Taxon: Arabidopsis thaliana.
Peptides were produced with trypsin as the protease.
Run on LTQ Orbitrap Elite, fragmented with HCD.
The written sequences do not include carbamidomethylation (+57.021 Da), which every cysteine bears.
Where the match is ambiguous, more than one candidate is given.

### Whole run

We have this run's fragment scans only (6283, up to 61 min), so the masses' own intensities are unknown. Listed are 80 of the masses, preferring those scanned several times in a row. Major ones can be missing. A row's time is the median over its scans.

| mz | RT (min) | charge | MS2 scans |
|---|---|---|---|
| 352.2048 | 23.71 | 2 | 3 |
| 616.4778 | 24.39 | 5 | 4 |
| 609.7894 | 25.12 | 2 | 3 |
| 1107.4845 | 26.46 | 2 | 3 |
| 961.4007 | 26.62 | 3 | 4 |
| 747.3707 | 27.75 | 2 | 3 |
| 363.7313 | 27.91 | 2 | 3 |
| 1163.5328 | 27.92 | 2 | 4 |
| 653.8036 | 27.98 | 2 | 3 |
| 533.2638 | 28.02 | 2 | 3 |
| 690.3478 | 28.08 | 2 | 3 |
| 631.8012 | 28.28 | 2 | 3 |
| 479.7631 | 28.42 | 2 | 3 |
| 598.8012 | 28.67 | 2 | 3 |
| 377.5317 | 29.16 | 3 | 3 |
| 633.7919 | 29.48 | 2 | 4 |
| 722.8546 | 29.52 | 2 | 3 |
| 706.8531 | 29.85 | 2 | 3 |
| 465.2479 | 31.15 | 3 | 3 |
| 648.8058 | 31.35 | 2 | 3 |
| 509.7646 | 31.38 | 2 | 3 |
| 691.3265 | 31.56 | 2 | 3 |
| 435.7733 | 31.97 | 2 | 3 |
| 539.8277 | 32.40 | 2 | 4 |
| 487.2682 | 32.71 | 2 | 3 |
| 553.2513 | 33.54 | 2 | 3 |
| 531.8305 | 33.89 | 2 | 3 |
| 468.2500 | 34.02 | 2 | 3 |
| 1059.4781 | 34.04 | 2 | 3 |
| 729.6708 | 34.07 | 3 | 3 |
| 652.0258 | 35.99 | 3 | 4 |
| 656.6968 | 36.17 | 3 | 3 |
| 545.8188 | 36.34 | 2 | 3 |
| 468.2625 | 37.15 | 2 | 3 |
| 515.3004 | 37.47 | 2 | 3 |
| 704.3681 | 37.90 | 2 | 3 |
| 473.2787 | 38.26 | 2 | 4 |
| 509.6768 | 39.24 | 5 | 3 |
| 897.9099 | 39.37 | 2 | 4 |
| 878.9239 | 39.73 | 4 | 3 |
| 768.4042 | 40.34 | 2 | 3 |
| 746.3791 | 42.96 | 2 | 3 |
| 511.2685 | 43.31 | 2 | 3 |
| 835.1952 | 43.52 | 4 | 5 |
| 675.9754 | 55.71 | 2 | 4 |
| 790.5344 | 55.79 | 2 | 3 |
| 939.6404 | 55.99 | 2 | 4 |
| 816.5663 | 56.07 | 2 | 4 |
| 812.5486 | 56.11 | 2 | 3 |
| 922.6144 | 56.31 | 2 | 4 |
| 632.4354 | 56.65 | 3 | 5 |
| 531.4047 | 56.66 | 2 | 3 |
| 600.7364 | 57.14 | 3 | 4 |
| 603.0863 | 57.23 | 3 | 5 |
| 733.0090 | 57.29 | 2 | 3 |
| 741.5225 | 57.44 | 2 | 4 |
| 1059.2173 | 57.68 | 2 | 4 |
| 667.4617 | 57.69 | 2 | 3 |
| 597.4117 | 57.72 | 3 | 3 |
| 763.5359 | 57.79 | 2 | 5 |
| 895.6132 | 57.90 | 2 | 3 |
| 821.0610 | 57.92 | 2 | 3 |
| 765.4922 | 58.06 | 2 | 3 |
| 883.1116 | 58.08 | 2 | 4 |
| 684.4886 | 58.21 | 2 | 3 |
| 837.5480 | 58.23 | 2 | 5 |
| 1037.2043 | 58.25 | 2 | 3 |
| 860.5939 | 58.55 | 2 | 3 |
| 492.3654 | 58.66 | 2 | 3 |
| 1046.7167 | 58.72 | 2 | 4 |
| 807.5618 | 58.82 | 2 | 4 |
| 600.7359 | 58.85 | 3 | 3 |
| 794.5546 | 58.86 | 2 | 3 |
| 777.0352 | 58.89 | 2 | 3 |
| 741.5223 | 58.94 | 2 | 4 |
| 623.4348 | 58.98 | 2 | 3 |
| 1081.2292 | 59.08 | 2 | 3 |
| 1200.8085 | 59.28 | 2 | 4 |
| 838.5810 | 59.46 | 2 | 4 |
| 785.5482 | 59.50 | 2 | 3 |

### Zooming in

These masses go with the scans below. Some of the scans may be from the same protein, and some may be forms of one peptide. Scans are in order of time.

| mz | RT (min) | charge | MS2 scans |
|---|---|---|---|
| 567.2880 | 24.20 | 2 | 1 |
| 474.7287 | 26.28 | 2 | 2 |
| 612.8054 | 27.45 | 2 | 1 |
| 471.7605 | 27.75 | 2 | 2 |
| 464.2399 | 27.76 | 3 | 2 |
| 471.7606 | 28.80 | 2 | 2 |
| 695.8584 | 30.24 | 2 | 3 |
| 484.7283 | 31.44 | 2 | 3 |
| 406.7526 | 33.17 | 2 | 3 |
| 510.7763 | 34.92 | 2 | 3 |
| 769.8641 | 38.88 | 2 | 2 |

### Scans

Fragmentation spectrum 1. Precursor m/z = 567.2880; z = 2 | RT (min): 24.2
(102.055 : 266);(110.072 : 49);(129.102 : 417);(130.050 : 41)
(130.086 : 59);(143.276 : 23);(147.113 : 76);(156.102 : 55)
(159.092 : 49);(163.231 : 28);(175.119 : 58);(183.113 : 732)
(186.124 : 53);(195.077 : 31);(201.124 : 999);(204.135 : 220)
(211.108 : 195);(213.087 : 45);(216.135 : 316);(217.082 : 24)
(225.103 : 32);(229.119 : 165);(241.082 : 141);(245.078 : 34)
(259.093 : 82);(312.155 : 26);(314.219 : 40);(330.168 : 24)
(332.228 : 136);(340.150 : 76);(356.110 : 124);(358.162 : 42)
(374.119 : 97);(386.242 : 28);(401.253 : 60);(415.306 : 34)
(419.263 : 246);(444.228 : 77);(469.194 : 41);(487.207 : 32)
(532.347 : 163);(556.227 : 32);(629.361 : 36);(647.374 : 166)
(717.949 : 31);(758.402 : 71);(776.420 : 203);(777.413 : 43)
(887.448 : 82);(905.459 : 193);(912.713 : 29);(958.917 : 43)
Candidates: {"EVEEDLSKGK": "99%"}
Source protein: Endoribonuclease Dicer homolog 1 (DCL1, Q9SP32)
Peak identities:
| m/z | ion |
|---|---|
| 102.06 | a1 |
| 129.10 | y1-H2O |
| 130.09 | y1-NH3 |
| 147.11 | y1 |
| 186.12 | y2-H2O |
| 201.12 | a2 |
| 204.14 | y2 |
| 211.11 | b2-H2O |
| 216.14 | int SK |
| 217.08 | int ED-CO |
| 229.12 | b2 |
| 241.08 | int EE-H2O |
| 245.08 | int ED |
| 259.09 | int EE |
| 314.22 | y3-H2O |
| 330.17 | a3 |
| 332.23 | y3 |
| 340.15 | b3-H2O |
| 356.11 | int EED-H2O |
| 358.16 | b3 |
| 374.12 | int EED |
| 386.24 | int LSKG |
| 401.25 | y4-H2O |
| 419.26 | y4 |
| 444.23 | y8-H2O^2 |
| 469.19 | b4-H2O |
| 487.21 | b4 |
| 532.35 | y5 |
| 629.36 | y6-H2O |
| 647.37 | y6 |
| 758.40 | y7-H2O |
| 776.42 | y7 |
| 887.45 | y8-H2O |
| 905.46 | y8 |

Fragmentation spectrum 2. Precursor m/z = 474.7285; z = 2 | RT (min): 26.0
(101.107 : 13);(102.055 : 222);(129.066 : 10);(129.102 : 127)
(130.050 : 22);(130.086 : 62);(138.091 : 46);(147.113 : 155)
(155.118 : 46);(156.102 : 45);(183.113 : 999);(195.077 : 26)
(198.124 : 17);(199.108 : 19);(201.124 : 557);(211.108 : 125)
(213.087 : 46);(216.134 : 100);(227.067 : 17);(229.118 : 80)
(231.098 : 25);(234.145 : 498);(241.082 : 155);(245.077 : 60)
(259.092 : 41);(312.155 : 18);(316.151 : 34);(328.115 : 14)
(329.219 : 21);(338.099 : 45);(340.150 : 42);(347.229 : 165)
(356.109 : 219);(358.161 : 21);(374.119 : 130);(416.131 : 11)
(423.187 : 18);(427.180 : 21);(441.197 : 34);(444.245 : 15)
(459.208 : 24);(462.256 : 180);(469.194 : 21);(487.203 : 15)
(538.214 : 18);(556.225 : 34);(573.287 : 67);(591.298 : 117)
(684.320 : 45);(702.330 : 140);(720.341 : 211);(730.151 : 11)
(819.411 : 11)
Relative to scan 1, this peptide measures about 185.12 Da lighter. Shared peaks include scan 1's b2, b3, b4 and y1. Moved by the same mass: that scan's y4 to 234.15 (y2 here), y5 to 347.23 (y3 here), y6 to 462.26 (y4 here), y7 to 591.30 (y5 here), y8 to 720.34 (y6 here).
Candidates: {"EVEEDLSK": "99%"}
Source protein: Endoribonuclease Dicer homolog 1 (DCL1, Q9SP32)
Peak identities:
| m/z | ion |
|---|---|
| 101.11 | imm(K) |
| 102.06 | a1 |
| 129.10 | y1-H2O |
| 130.09 | y1-NH3 |
| 147.11 | y1 |
| 201.12 | a2 |
| 211.11 | b2-H2O |
| 216.13 | y2-H2O |
| 227.07 | int ED-H2O |
| 229.12 | b2 |
| 231.10 | int EE-CO |
| 234.15 | y2 |
| 241.08 | int EE-H2O |
| 245.08 | int ED |
| 259.09 | int EE |
| 316.15 | int DLS |
| 329.22 | y3-H2O |
| 340.15 | b3-H2O |
| 347.23 | y3 |
| 356.11 | int EED-H2O |
| 358.16 | b3 |
| 374.12 | int EED |
| 444.25 | y4-H2O |
| 459.21 | a4 |
| 462.26 | y4 |
| 469.19 | b4-H2O |
| 487.20 | b4 |
| 573.29 | y5-H2O |
| 591.30 | y5 |
| 702.33 | y6-H2O |
| 720.34 | y6 |
| 819.41 | y7 |

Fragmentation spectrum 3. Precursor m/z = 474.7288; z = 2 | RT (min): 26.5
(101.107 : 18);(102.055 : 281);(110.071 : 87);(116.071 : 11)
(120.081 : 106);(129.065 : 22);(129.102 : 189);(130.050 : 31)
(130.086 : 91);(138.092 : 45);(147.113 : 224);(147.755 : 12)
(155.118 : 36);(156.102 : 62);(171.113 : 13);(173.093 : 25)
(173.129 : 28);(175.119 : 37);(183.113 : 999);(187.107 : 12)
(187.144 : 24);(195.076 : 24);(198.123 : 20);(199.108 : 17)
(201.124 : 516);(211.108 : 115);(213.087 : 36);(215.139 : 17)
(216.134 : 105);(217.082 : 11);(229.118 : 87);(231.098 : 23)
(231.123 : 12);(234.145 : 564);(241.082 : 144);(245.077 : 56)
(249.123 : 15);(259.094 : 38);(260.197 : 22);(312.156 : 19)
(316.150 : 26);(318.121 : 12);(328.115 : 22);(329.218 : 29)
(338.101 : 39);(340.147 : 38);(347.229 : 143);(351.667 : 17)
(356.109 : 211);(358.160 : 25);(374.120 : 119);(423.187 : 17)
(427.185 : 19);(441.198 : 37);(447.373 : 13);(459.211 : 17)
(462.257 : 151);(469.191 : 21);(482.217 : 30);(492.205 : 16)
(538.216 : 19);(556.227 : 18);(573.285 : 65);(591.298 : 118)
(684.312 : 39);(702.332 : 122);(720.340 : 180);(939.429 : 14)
The same precursor as scan 2. Recurring here: scan 2's b2, b3, y1, y2, y3, y4, y5 and y6.
Candidates: {"EVEEDLSK": "99%"}
Source protein: Endoribonuclease Dicer homolog 1 (DCL1, Q9SP32)
Peak identities:
| m/z | ion |
|---|---|
| 101.11 | imm(K) |
| 102.06 | a1 |
| 129.10 | y1-H2O |
| 130.09 | y1-NH3 |
| 147.11 | y1 |
| 201.12 | a2 |
| 211.11 | b2-H2O |
| 216.13 | y2-H2O |
| 217.08 | int ED-CO |
| 229.12 | b2 |
| 231.10 | int EE-CO |
| 234.15 | y2 |
| 241.08 | int EE-H2O |
| 245.08 | int ED |
| 259.09 | int EE |
| 316.15 | int DLS |
| 329.22 | y3-H2O |
| 340.15 | b3-H2O |
| 347.23 | y3 |
| 351.67 | y6-H2O^2 |
| 356.11 | int EED-H2O |
| 358.16 | b3 |
| 374.12 | int EED |
| 462.26 | y4 |
| 469.19 | b4-H2O |
| 573.29 | y5-H2O |
| 591.30 | y5 |
| 702.33 | y6-H2O |
| 720.34 | y6 |

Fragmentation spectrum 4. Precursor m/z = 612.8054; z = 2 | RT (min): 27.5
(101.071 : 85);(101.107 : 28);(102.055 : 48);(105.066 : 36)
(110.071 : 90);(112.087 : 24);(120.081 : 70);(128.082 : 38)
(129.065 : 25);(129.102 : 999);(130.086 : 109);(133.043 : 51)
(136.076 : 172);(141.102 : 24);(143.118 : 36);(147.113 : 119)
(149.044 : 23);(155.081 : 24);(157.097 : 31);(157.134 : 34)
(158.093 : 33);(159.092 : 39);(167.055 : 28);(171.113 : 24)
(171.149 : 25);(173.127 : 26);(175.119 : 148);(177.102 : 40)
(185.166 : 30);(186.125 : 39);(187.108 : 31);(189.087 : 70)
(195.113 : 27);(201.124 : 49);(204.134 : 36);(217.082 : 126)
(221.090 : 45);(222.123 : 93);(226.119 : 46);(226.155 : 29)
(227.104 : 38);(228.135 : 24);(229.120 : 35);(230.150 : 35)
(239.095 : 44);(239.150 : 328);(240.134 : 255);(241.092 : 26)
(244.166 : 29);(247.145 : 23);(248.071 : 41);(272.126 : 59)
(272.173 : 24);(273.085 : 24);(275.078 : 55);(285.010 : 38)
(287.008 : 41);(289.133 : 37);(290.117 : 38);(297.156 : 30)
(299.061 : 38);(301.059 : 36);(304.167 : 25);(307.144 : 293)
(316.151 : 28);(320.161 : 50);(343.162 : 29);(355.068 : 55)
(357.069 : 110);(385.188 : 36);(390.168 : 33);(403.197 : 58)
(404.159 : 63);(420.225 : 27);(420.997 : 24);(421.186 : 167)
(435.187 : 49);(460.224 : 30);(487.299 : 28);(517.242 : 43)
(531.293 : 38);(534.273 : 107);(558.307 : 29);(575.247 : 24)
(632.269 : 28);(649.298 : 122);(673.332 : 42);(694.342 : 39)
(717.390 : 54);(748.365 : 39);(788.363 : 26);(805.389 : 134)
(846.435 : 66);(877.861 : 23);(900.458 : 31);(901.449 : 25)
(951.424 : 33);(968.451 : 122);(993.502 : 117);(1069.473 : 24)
Candidates: {"QKYGVDLNCK": "99%"}
Source protein: Endoribonuclease Dicer homolog 1 (DCL1, Q9SP32)
Peak identities:
| m/z | ion |
|---|---|
| 101.07 | a1 |
| 101.11 | imm(K) |
| 129.10 | y1-H2O |
| 130.09 | y1-NH3 |
| 133.04 | imm(C(cam)) |
| 136.08 | imm(Y) |
| 147.11 | y1 |
| 239.15 | b2-H2O |
| 240.13 | b2-NH3 |
| 272.13 | int GVD |
| 289.13 | y2-H2O |
| 290.12 | y2-NH3 |
| 307.14 | y2 |
| 316.15 | y5-H2O^2 |
| 320.16 | int YGV |
| 343.16 | int DLN |
| 403.20 | y7^2 |
| 404.16 | y3-NH3 |
| 420.23 | b3 |
| 421.19 | y3 |
| 435.19 | int YGVD |
| 460.22 | b4-NH3 |
| 517.24 | y4-NH3 |
| 534.27 | y4 |
| 558.31 | b5-H2O |
| 632.27 | y5-NH3 |
| 649.30 | y5 |
| 673.33 | b6-H2O |
| 748.37 | y6 |
| 788.36 | y7-NH3 |
| 805.39 | y7 |
| 900.46 | b8-H2O |
| 901.45 | b8-NH3 |
| 951.42 | y8-NH3 |
| 968.45 | y8 |

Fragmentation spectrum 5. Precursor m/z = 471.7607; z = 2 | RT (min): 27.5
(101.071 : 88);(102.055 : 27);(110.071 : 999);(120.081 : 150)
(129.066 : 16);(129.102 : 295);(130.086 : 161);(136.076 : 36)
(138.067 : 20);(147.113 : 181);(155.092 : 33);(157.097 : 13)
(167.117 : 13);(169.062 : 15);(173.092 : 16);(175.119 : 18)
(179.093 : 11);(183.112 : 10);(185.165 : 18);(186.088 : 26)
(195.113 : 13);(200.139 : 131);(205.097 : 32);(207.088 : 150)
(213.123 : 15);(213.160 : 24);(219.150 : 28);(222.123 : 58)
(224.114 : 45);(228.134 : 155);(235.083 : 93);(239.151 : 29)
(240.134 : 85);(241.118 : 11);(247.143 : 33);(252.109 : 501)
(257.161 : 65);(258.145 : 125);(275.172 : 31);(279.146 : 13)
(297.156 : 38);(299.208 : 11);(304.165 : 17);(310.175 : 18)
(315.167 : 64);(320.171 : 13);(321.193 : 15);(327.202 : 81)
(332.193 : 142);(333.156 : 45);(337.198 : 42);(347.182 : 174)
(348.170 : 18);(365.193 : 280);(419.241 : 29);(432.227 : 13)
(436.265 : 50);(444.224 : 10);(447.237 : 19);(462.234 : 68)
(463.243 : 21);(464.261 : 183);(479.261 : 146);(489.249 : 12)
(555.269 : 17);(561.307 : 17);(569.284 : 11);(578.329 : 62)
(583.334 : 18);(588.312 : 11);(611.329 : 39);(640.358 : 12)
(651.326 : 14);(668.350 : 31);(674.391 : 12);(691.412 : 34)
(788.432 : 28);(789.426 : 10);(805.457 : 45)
Candidates: {"HNIVFGQK": "99%"}
Source protein: Endoribonuclease Dicer homolog 1 (DCL1, Q9SP32)
Peak identities:
| m/z | ion |
|---|---|
| 101.07 | imm(Q) |
| 110.07 | imm(H) |
| 120.08 | imm(F) |
| 129.10 | y1-H2O |
| 130.09 | y1-NH3 |
| 147.11 | y1 |
| 185.17 | int IV-CO |
| 186.09 | int GQ |
| 200.14 | int NI-CO |
| 205.10 | int FG |
| 213.16 | int IV |
| 219.15 | int VF-CO |
| 224.11 | a2 |
| 228.13 | int NI |
| 235.08 | b2-NH3 |
| 240.13 | y4^2 |
| 247.14 | int VF |
| 252.11 | b2 |
| 257.16 | y2-H2O |
| 258.15 | y2-NH3 |
| 275.17 | y2 |
| 304.17 | int VFG |
| 315.17 | y3-NH3 |
| 327.20 | int NIV |
| 332.19 | y3 |
| 333.16 | int FGQ |
| 337.20 | a3 |
| 347.18 | b3-H2O |
| 348.17 | b3-NH3 |
| 365.19 | b3 |
| 432.23 | int VFGQ |
| 436.27 | a4 |
| 447.24 | b4-NH3 |
| 462.23 | y4-NH3 |
| 463.24 | precursor-NH3^2 |
| 464.26 | b4 |
| 479.26 | y4 |
| 561.31 | y5-NH3 |
| 578.33 | y5 |
| 583.33 | a5 |
| 611.33 | b5 |
| 640.36 | a6 |
| 651.33 | b6-NH3 |
| 668.35 | b6 |
| 674.39 | y6-NH3 |
| 691.41 | y6 |
| 788.43 | y7-NH3 |
| 805.46 | y7 |

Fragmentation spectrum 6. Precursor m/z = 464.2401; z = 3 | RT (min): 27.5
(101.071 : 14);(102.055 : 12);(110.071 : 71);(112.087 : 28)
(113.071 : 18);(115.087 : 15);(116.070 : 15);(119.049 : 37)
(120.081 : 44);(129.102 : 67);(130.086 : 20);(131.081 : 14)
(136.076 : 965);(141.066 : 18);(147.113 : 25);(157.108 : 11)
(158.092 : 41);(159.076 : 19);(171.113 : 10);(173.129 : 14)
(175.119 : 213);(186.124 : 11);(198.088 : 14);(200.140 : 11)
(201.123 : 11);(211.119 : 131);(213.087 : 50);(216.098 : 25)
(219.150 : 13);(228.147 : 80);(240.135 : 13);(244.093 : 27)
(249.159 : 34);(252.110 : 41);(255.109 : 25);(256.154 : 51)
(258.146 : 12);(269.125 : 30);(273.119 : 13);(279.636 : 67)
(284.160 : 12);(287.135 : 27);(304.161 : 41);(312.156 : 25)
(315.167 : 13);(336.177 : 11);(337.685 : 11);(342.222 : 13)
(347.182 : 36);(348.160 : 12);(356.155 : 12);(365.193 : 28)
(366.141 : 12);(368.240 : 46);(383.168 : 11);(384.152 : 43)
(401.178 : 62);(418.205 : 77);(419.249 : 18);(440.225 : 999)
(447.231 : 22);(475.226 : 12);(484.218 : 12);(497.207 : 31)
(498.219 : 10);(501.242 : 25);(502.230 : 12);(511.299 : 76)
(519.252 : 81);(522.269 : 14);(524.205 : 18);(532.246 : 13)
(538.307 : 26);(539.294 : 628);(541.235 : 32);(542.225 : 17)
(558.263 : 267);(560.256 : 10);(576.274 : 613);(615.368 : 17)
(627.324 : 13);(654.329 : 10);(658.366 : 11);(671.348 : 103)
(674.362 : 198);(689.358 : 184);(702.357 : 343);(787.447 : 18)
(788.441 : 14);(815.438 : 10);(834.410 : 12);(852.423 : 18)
Candidates: {"ARPDVYLGTNER": "99%"}
Source protein: Endoribonuclease Dicer homolog 1 (DCL1, Q9SP32)
Peak identities:
| m/z | ion |
|---|---|
| 102.06 | imm(E) |
| 112.09 | imm(R-NH3) |
| 131.08 | int GT-CO |
| 136.08 | imm(Y) |
| 141.07 | int GT-H2O |
| 157.11 | y1-H2O |
| 158.09 | y1-NH3 |
| 159.08 | int GT |
| 171.11 | int LG |
| 175.12 | y1 |
| 198.09 | int TN-H2O |
| 211.12 | b2-NH3 |
| 213.09 | int PD |
| 216.10 | int TN |
| 228.15 | b2 |
| 244.09 | int NE |
| 255.11 | int GTN-H2O |
| 273.12 | int GTN |
| 279.64 | y5-H2O^2 |
| 287.14 | y2-NH3 |
| 304.16 | y2 |
| 312.16 | int PDV |
| 336.18 | y6-H2O^2 |
| 401.18 | y3-NH3 |
| 418.21 | y3 |
| 440.23 | b4 |
| 501.24 | y4-H2O |
| 502.23 | y4-NH3 |
| 511.30 | a5 |
| 519.25 | y4 |
| 522.27 | b5-NH3 |
| 539.29 | b5 |
| 558.26 | y5-H2O |
| 576.27 | y5 |
| 671.35 | y6-H2O |
| 674.36 | a6 |
| 689.36 | y6 |
| 702.36 | b6 |
| 787.45 | a7 |
| 815.44 | b7 |
| 834.41 | y7-H2O |
| 852.42 | y7 |

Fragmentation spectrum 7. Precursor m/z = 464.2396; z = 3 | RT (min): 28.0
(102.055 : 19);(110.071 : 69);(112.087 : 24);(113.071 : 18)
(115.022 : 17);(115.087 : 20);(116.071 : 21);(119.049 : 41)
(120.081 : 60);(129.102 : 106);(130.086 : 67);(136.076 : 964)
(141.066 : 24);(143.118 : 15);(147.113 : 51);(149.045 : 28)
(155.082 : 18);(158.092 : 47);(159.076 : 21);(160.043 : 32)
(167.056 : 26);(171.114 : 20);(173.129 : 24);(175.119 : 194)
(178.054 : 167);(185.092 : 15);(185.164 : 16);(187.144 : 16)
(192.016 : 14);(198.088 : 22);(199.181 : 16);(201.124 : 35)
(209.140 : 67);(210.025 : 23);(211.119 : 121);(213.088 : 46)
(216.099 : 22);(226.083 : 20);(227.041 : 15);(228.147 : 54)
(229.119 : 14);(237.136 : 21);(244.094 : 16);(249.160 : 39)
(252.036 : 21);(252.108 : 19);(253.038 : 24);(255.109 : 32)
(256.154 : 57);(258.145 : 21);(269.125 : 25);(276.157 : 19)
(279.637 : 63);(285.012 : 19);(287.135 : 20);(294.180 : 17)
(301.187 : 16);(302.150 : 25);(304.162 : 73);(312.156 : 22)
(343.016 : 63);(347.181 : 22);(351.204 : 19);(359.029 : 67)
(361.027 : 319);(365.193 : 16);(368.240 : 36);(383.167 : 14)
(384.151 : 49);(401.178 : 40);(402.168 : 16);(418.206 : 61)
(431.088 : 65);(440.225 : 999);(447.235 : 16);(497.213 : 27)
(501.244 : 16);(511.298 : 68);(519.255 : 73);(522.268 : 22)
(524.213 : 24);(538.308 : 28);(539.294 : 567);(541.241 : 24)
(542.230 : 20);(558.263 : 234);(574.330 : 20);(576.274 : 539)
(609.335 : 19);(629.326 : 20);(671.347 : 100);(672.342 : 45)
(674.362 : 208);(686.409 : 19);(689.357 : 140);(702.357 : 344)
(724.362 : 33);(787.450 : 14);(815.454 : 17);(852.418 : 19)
The same precursor as scan 6. Shared peaks include scan 6's b6, y1, y2, y3, y4, y5, y6 and y7.
Candidates: {"ARPDVYLGTNER": "99%"}
Source protein: Endoribonuclease Dicer homolog 1 (DCL1, Q9SP32)
Peak identities:
| m/z | ion |
|---|---|
| 102.06 | imm(E) |
| 112.09 | imm(R-NH3) |
| 136.08 | imm(Y) |
| 141.07 | int GT-H2O |
| 143.12 | int LG-CO |
| 158.09 | y1-NH3 |
| 159.08 | int GT |
| 171.11 | int LG |
| 175.12 | y1 |
| 185.09 | int PD-CO |
| 198.09 | int TN-H2O |
| 211.12 | b2-NH3 |
| 213.09 | int PD |
| 216.10 | int TN |
| 226.08 | int NE-H2O |
| 228.15 | b2 |
| 244.09 | int NE |
| 279.64 | y5-H2O^2 |
| 287.14 | y2-NH3 |
| 304.16 | y2 |
| 312.16 | int PDV |
| 401.18 | y3-NH3 |
| 418.21 | y3 |
| 440.23 | b4 |
| 501.24 | y4-H2O |
| 511.30 | a5 |
| 519.26 | y4 |
| 522.27 | b5-NH3 |
| 539.29 | b5 |
| 558.26 | y5-H2O |
| 576.27 | y5 |
| 671.35 | y6-H2O |
| 674.36 | a6 |
| 689.36 | y6 |
| 702.36 | b6 |
| 852.42 | y7 |

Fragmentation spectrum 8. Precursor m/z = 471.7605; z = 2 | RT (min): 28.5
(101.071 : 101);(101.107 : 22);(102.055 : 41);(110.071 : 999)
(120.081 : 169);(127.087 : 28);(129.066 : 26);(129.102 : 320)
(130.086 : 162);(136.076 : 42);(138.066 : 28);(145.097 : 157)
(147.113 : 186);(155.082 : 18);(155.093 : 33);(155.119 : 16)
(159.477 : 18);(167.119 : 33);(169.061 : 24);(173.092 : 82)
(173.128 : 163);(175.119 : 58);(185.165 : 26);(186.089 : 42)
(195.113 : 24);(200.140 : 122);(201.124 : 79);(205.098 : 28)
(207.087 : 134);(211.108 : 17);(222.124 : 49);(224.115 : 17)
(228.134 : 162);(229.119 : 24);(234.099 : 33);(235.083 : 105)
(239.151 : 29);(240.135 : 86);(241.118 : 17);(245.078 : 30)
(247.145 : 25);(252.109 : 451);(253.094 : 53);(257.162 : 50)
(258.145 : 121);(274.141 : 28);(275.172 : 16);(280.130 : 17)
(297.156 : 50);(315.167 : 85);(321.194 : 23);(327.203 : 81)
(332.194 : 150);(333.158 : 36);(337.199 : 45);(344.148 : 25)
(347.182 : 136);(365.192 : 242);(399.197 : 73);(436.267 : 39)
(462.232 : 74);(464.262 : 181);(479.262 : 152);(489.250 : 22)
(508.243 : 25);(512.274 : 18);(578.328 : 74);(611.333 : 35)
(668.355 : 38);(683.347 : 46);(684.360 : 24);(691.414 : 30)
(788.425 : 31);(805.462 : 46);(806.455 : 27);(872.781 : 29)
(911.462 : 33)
Same precursor as scan 5. Shared peaks include that scan's y1, y2, y3, y4, y4^2, y5, y6 and y7.
Candidates: {"HNIVFGQK": "99%"}
Source protein: Endoribonuclease Dicer homolog 1 (DCL1, Q9SP32)
Peak identities:
| m/z | ion |
|---|---|
| 101.07 | imm(Q) |
| 101.11 | imm(K) |
| 110.07 | imm(H) |
| 120.08 | imm(F) |
| 129.10 | y1-H2O |
| 130.09 | y1-NH3 |
| 147.11 | y1 |
| 186.09 | int GQ |
| 200.14 | int NI-CO |
| 205.10 | int FG |
| 224.12 | a2 |
| 228.13 | int NI |
| 234.10 | b2-H2O |
| 235.08 | b2-NH3 |
| 240.14 | y4^2 |
| 247.15 | int VF |
| 252.11 | b2 |
| 257.16 | y2-H2O |
| 258.15 | y2-NH3 |
| 275.17 | y2 |
| 315.17 | y3-NH3 |
| 327.20 | int NIV |
| 332.19 | y3 |
| 333.16 | int FGQ |
| 337.20 | a3 |
| 347.18 | b3-H2O |
| 365.19 | b3 |
| 436.27 | a4 |
| 462.23 | y4-NH3 |
| 464.26 | b4 |
| 479.26 | y4 |
| 578.33 | y5 |
| 611.33 | b5 |
| 668.36 | b6 |
| 691.41 | y6 |
| 788.43 | y7-NH3 |
| 805.46 | y7 |

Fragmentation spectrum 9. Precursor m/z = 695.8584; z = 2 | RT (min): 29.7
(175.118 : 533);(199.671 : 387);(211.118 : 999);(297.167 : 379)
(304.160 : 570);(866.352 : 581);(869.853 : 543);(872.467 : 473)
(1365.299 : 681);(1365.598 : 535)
Candidates: {"ARPDVYLGTNER": "90%"}
Source protein: Endoribonuclease Dicer homolog 1 (DCL1, Q9SP32)
Peak identities:
| m/z | ion |
|---|---|
| 175.12 | y1 |
| 211.12 | b2-NH3 |
| 304.16 | y2 |
| 872.47 | b8 |

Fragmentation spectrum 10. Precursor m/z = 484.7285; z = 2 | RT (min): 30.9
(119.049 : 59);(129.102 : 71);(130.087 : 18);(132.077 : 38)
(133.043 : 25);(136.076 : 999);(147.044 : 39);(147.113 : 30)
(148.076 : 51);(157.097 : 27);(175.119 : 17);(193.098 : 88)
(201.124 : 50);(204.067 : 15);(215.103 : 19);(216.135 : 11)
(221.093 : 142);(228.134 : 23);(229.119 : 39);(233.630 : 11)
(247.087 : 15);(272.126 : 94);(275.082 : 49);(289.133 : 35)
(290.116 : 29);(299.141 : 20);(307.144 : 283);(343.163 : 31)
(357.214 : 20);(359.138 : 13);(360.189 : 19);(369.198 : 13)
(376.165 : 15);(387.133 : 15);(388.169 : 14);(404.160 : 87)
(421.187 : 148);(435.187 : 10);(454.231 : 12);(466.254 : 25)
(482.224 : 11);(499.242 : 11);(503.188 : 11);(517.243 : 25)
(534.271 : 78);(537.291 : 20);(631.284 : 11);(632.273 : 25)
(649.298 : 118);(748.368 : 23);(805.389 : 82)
Relative to scan 4, this peptide measures about 256.15 Da lighter. The peaks in common include scan 4's y1, y2, y3, y4, y5, y6 and y7.
Candidates: {"YGVDLNCK": "99%"}
Source protein: Endoribonuclease Dicer homolog 1 (DCL1, Q9SP32)
Peak identities:
| m/z | ion |
|---|---|
| 129.10 | y1-H2O |
| 130.09 | y1-NH3 |
| 133.04 | imm(C(cam)) |
| 136.08 | imm(Y) |
| 147.11 | y1 |
| 157.10 | int GV |
| 193.10 | a2 |
| 201.12 | int DL-CO |
| 215.10 | int VD |
| 221.09 | b2 |
| 228.13 | int LN |
| 229.12 | int DL |
| 247.09 | int NC-CO |
| 272.13 | int GVD |
| 275.08 | int NC |
| 289.13 | y2-H2O |
| 290.12 | y2-NH3 |
| 307.14 | y2 |
| 343.16 | int DLN |
| 388.17 | int LNC |
| 404.16 | y3-NH3 |
| 421.19 | y3 |
| 435.19 | b4 |
| 517.24 | y4-NH3 |
| 534.27 | y4 |
| 631.28 | y5-H2O |
| 632.27 | y5-NH3 |
| 649.30 | y5 |
| 748.37 | y6 |
| 805.39 | y7 |

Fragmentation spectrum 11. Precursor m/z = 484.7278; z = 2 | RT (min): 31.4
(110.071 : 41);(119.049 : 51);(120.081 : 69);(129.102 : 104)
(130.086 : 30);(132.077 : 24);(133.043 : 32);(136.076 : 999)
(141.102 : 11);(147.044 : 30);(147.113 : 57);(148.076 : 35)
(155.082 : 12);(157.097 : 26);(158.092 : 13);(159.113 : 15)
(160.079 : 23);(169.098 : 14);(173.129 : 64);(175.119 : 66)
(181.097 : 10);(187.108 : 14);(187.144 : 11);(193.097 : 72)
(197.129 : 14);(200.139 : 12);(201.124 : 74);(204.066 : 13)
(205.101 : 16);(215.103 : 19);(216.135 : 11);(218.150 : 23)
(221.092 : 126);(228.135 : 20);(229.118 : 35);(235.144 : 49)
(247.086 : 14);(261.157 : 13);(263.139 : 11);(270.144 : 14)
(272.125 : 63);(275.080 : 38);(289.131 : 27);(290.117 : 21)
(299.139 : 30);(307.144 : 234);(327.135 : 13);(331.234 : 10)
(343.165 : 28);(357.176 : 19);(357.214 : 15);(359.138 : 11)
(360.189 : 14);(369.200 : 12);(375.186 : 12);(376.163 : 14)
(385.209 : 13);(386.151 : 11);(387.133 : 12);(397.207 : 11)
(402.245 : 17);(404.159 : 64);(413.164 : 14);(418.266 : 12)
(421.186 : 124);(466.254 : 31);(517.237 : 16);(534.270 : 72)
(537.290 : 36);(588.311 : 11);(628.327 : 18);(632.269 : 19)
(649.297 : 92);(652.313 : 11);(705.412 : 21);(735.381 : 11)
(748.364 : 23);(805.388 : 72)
The same precursor as scan 10. The peaks in common include scan 10's b2, y1, y2, y3, y4, y5, y6 and y7.
Candidates: {"YGVDLNCK": "99%"}
Source protein: Endoribonuclease Dicer homolog 1 (DCL1, Q9SP32)
Peak identities:
| m/z | ion |
|---|---|
| 129.10 | y1-H2O |
| 130.09 | y1-NH3 |
| 133.04 | imm(C(cam)) |
| 136.08 | imm(Y) |
| 147.11 | y1 |
| 157.10 | int GV |
| 187.11 | int VD-CO |
| 193.10 | a2 |
| 200.14 | int LN-CO |
| 201.12 | int DL-CO |
| 215.10 | int VD |
| 221.09 | b2 |
| 228.14 | int LN |
| 229.12 | int DL |
| 247.09 | int NC-CO |
| 272.13 | int GVD |
| 275.08 | int NC |
| 289.13 | y2-H2O |
| 290.12 | y2-NH3 |
| 307.14 | y2 |
| 385.21 | int GVDL |
| 404.16 | y3-NH3 |
| 421.19 | y3 |
| 534.27 | y4 |
| 632.27 | y5-NH3 |
| 649.30 | y5 |
| 748.36 | y6 |
| 805.39 | y7 |

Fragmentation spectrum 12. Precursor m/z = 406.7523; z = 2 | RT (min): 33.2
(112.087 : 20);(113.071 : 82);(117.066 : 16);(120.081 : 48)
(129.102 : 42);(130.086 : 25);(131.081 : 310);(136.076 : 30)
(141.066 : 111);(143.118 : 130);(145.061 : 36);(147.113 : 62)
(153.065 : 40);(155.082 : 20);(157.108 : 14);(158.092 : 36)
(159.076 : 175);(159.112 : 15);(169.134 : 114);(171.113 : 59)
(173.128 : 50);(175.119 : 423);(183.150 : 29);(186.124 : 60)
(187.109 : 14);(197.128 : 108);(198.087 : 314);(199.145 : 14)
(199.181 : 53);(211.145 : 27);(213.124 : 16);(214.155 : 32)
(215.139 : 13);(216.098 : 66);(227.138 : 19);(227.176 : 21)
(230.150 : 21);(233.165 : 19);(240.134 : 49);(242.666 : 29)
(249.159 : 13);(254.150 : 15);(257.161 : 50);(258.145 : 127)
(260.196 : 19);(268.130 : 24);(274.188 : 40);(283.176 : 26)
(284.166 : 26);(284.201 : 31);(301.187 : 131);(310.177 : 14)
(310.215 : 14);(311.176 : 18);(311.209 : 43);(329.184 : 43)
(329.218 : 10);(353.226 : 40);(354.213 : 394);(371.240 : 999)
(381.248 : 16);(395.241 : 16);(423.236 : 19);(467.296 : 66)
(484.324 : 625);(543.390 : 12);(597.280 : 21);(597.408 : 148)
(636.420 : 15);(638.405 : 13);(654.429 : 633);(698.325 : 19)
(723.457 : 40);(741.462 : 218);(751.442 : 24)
Candidates: {"ASGLLPVR": "99%"}
Source protein: Endoribonuclease Dicer homolog 1 (DCL1, Q9SP32)
Peak identities:
| m/z | ion |
|---|---|
| 112.09 | imm(R-NH3) |
| 117.07 | int SG-CO |
| 131.08 | a2 |
| 141.07 | b2-H2O |
| 143.12 | int GL-CO |
| 145.06 | int SG |
| 157.11 | y1-H2O |
| 158.09 | y1-NH3 |
| 159.08 | b2 |
| 169.13 | int PV-CO |
| 171.11 | int GL |
| 175.12 | y1 |
| 183.15 | int LP-CO |
| 197.13 | int PV |
| 198.09 | b3-H2O |
| 199.18 | int LL-CO |
| 211.15 | int LP |
| 216.10 | b3 |
| 227.18 | int LL |
| 240.13 | int SGL-H2O |
| 242.67 | y4^2 |
| 257.16 | y2-NH3 |
| 258.15 | int SGL |
| 274.19 | y2 |
| 301.19 | a4 |
| 310.22 | int LPV |
| 329.18 | b4 |
| 354.21 | y3-NH3 |
| 371.24 | y3 |
| 381.25 | int GLLP |
| 467.30 | y4-NH3 |
| 484.32 | y4 |
| 597.41 | y5 |
| 654.43 | y6 |
| 723.46 | y7-H2O |
| 741.46 | y7 |

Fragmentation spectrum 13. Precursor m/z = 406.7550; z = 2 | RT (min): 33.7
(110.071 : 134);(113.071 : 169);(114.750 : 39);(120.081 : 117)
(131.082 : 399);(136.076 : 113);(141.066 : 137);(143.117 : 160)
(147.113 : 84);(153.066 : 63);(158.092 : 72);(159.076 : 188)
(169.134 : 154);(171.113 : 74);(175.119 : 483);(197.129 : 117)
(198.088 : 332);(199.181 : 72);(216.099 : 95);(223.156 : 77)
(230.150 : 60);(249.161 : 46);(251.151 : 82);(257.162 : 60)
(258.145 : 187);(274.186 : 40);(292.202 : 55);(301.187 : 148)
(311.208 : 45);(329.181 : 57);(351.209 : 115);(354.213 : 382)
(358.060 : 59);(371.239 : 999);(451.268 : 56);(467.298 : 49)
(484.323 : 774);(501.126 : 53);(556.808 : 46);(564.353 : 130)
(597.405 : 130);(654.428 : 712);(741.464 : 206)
The same precursor as scan 12. Recurring here: scan 12's b4, y1, y2, y3, y4, y5, y6 and y7.
Candidates: {"ASGLLPVR": "90%"}
Source protein: Endoribonuclease Dicer homolog 1 (DCL1, Q9SP32)
Peak identities:
| m/z | ion |
|---|---|
| 131.08 | a2 |
| 141.07 | b2-H2O |
| 143.12 | int GL-CO |
| 158.09 | y1-NH3 |
| 159.08 | b2 |
| 169.13 | int PV-CO |
| 171.11 | int GL |
| 175.12 | y1 |
| 197.13 | int PV |
| 198.09 | b3-H2O |
| 216.10 | b3 |
| 257.16 | y2-NH3 |
| 258.15 | int SGL |
| 274.19 | y2 |
| 301.19 | a4 |
| 329.18 | b4 |
| 354.21 | y3-NH3 |
| 371.24 | y3 |
| 467.30 | y4-NH3 |
| 484.32 | y4 |
| 597.41 | y5 |
| 654.43 | y6 |
| 741.46 | y7 |

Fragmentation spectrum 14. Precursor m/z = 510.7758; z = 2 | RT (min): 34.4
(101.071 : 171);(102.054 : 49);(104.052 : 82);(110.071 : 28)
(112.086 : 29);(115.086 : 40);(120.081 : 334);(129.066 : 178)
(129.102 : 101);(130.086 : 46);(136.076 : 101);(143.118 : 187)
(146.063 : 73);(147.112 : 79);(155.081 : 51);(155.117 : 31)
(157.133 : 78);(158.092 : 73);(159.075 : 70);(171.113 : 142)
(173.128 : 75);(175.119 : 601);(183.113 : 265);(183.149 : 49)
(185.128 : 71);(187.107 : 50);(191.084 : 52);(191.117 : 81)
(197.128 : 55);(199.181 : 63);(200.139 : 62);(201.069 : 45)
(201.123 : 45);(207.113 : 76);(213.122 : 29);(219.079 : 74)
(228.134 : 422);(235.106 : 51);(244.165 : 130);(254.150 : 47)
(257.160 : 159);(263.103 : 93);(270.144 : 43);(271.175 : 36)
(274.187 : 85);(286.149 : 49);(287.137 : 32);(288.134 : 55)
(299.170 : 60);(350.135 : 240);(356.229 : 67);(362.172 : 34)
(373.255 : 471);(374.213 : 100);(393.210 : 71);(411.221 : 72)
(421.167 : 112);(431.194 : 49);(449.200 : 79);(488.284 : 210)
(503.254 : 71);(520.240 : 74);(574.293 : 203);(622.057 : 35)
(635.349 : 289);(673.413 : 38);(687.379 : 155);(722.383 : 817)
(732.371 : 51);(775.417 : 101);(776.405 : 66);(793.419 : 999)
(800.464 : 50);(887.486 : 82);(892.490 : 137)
Candidates: {"GAVASFDVVR": "99%"}
Source protein: Endoribonuclease Dicer homolog 1 (DCL1, Q9SP32)
Peak identities:
| m/z | ion |
|---|---|
| 101.07 | a2 |
| 112.09 | imm(R-NH3) |
| 120.08 | imm(F) |
| 129.07 | b2 |
| 143.12 | int AV-CO |
| 158.09 | y1-NH3 |
| 159.08 | int AS |
| 171.11 | int AV |
| 175.12 | y1 |
| 200.14 | a3 |
| 207.11 | int SF-CO |
| 228.13 | b3 |
| 235.11 | int SF |
| 257.16 | y2-NH3 |
| 263.10 | int FD |
| 271.18 | a4 |
| 274.19 | y2 |
| 299.17 | b4 |
| 350.14 | int SFD |
| 356.23 | y3-NH3 |
| 362.17 | int FDV |
| 373.26 | y3 |
| 449.20 | int SFDV |
| 488.28 | y4 |
| 635.35 | y5 |
| 722.38 | y6 |
| 793.42 | y7 |
| 892.49 | y8 |

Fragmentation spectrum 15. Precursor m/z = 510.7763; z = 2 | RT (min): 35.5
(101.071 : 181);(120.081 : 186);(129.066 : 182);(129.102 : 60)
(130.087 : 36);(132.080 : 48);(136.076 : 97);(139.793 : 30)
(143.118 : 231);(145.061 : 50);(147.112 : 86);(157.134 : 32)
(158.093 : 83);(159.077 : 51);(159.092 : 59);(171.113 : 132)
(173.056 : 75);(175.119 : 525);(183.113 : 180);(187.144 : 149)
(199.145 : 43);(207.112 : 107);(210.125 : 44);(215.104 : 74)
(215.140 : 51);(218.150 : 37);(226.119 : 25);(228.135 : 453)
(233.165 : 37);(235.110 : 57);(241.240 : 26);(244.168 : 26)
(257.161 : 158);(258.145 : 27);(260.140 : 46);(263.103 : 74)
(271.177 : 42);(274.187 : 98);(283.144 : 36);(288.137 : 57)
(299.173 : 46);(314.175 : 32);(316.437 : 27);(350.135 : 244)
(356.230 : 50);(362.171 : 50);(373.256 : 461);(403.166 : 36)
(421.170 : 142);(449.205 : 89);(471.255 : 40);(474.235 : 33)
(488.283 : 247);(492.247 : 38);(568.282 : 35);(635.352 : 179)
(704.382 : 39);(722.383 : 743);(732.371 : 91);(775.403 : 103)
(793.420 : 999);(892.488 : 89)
The same precursor as scan 14. Shared peaks include that scan's y1, y2, y3, y4, y5, y6, y7 and y8.
Candidates: {"GAVASFDVVR": "99%"}
Source protein: Endoribonuclease Dicer homolog 1 (DCL1, Q9SP32)
Peak identities:
| m/z | ion |
|---|---|
| 101.07 | a2 |
| 120.08 | imm(F) |
| 129.07 | b2 |
| 143.12 | int AV-CO |
| 158.09 | y1-NH3 |
| 159.08 | int AS |
| 171.11 | int AV |
| 175.12 | y1 |
| 199.15 | int VV |
| 207.11 | int SF-CO |
| 210.13 | b3-H2O |
| 215.10 | int DV |
| 228.14 | b3 |
| 235.11 | int SF |
| 257.16 | y2-NH3 |
| 258.15 | int VAS |
| 263.10 | int FD |
| 271.18 | a4 |
| 274.19 | y2 |
| 299.17 | b4 |
| 350.14 | int SFD |
| 356.23 | y3-NH3 |
| 362.17 | int FDV |
| 373.26 | y3 |
| 421.17 | int ASFD |
| 449.21 | int SFDV |
| 471.26 | y4-NH3 |
| 488.28 | y4 |
| 635.35 | y5 |
| 722.38 | y6 |
| 775.40 | y7-H2O |
| 793.42 | y7 |
| 892.49 | y8 |

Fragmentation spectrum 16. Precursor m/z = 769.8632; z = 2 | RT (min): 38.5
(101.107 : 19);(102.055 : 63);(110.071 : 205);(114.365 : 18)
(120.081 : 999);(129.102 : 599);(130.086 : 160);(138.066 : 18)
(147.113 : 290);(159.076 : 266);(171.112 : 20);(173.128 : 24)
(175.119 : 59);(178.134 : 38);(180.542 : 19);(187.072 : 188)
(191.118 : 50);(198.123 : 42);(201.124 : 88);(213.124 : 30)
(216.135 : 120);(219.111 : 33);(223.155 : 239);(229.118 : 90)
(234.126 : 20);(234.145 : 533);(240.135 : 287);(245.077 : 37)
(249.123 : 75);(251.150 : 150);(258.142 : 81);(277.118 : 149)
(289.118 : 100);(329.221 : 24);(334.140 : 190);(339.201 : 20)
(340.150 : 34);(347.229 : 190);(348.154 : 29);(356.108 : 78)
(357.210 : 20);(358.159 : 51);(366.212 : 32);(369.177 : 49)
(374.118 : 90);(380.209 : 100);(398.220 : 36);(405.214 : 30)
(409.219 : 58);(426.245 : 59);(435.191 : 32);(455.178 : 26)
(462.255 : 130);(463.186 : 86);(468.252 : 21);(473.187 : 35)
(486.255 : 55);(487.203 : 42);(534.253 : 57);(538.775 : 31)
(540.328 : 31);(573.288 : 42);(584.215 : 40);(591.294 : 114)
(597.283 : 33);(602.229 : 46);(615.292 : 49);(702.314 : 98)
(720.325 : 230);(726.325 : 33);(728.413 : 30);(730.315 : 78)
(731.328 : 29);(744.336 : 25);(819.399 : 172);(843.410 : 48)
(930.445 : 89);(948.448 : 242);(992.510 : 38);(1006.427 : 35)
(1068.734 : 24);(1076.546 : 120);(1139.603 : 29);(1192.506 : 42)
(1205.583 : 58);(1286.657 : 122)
Against scan 3, this peptide measures about 590.27 Da heavier. The peaks in common include scan 3's y1, y2, y3, y4 and y5. Moved by the same mass: scan 3's b2 to 819.40 (b7 here), b3 to 948.45 (b8 here).
Candidates: {"DAFEKEVEEDLSK": "99%"}
Source protein: Endoribonuclease Dicer homolog 1 (DCL1, Q9SP32)
Peak identities:
| m/z | ion |
|---|---|
| 101.11 | imm(K) |
| 102.06 | imm(E) |
| 120.08 | imm(F) |
| 129.10 | y1-H2O |
| 130.09 | y1-NH3 |
| 147.11 | y1 |
| 159.08 | a2 |
| 173.13 | int LS-CO |
| 187.07 | b2 |
| 191.12 | int AF-CO |
| 201.12 | int LS |
| 216.14 | y2-H2O |
| 219.11 | int AF |
| 229.12 | int EV |
| 234.15 | y2 |
| 240.14 | int EK-H2O |
| 245.08 | int ED |
| 249.12 | int FE-CO |
| 258.14 | int EK |
| 277.12 | int FE |
| 329.22 | y3-H2O |
| 334.14 | b3 |
| 339.20 | int KEV-H2O |
| 340.15 | int EVE-H2O |
| 347.23 | y3 |
| 348.15 | int AFE |
| 356.11 | int EED-H2O |
| 357.21 | int KEV |
| 358.16 | int EVE |
| 374.12 | int EED |
| 405.21 | int FEK |
| 435.19 | a4 |
| 462.26 | y4 |
| 463.19 | b4 |
| 473.19 | int VEED |
| 486.26 | int EKEV |
| 487.20 | int EVEE |
| 534.25 | int FEKE |
| 538.78 | y9^2 |
| 573.29 | y5-H2O |
| 591.29 | y5 |
| 702.31 | b6-H2O |
| 720.33 | b6 |
| 819.40 | b7 |
| 930.45 | y8-H2O |
| 948.45 | b8 |
| 1076.55 | y9 |
| 1192.51 | b10 |
| 1205.58 | y10 |

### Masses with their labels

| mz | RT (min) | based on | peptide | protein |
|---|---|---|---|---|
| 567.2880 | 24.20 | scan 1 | EVEEDLSKGK | DCL1 |
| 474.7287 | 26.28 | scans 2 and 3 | EVEEDLSK | DCL1 |
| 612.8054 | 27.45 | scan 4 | QKYGVDLNCK | DCL1 |
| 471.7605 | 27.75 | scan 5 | HNIVFGQK | DCL1 |
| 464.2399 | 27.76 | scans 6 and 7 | ARPDVYLGTNER | DCL1 |
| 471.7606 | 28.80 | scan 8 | HNIVFGQK | DCL1 |
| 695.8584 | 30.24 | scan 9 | ARPDVYLGTNER | DCL1 |
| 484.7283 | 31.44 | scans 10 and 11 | YGVDLNCK | DCL1 |
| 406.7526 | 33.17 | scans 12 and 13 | ASGLLPVR | DCL1 |
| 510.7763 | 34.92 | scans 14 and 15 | GAVASFDVVR | DCL1 |
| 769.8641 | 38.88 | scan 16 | DAFEKEVEEDLSK | DCL1 |

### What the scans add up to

- Scans 1, 2, 3, 4, 5, 6, 7, 8, 9, 10, 11, 12, 13, 14, 15 and 16: 9 peptides of Endoribonuclease Dicer homolog 1 (DCL1, Q9SP32). These scans cover residues 1123-1134, 1150-1157, 1166-1198 and 1261-1270 of its 1909 residues.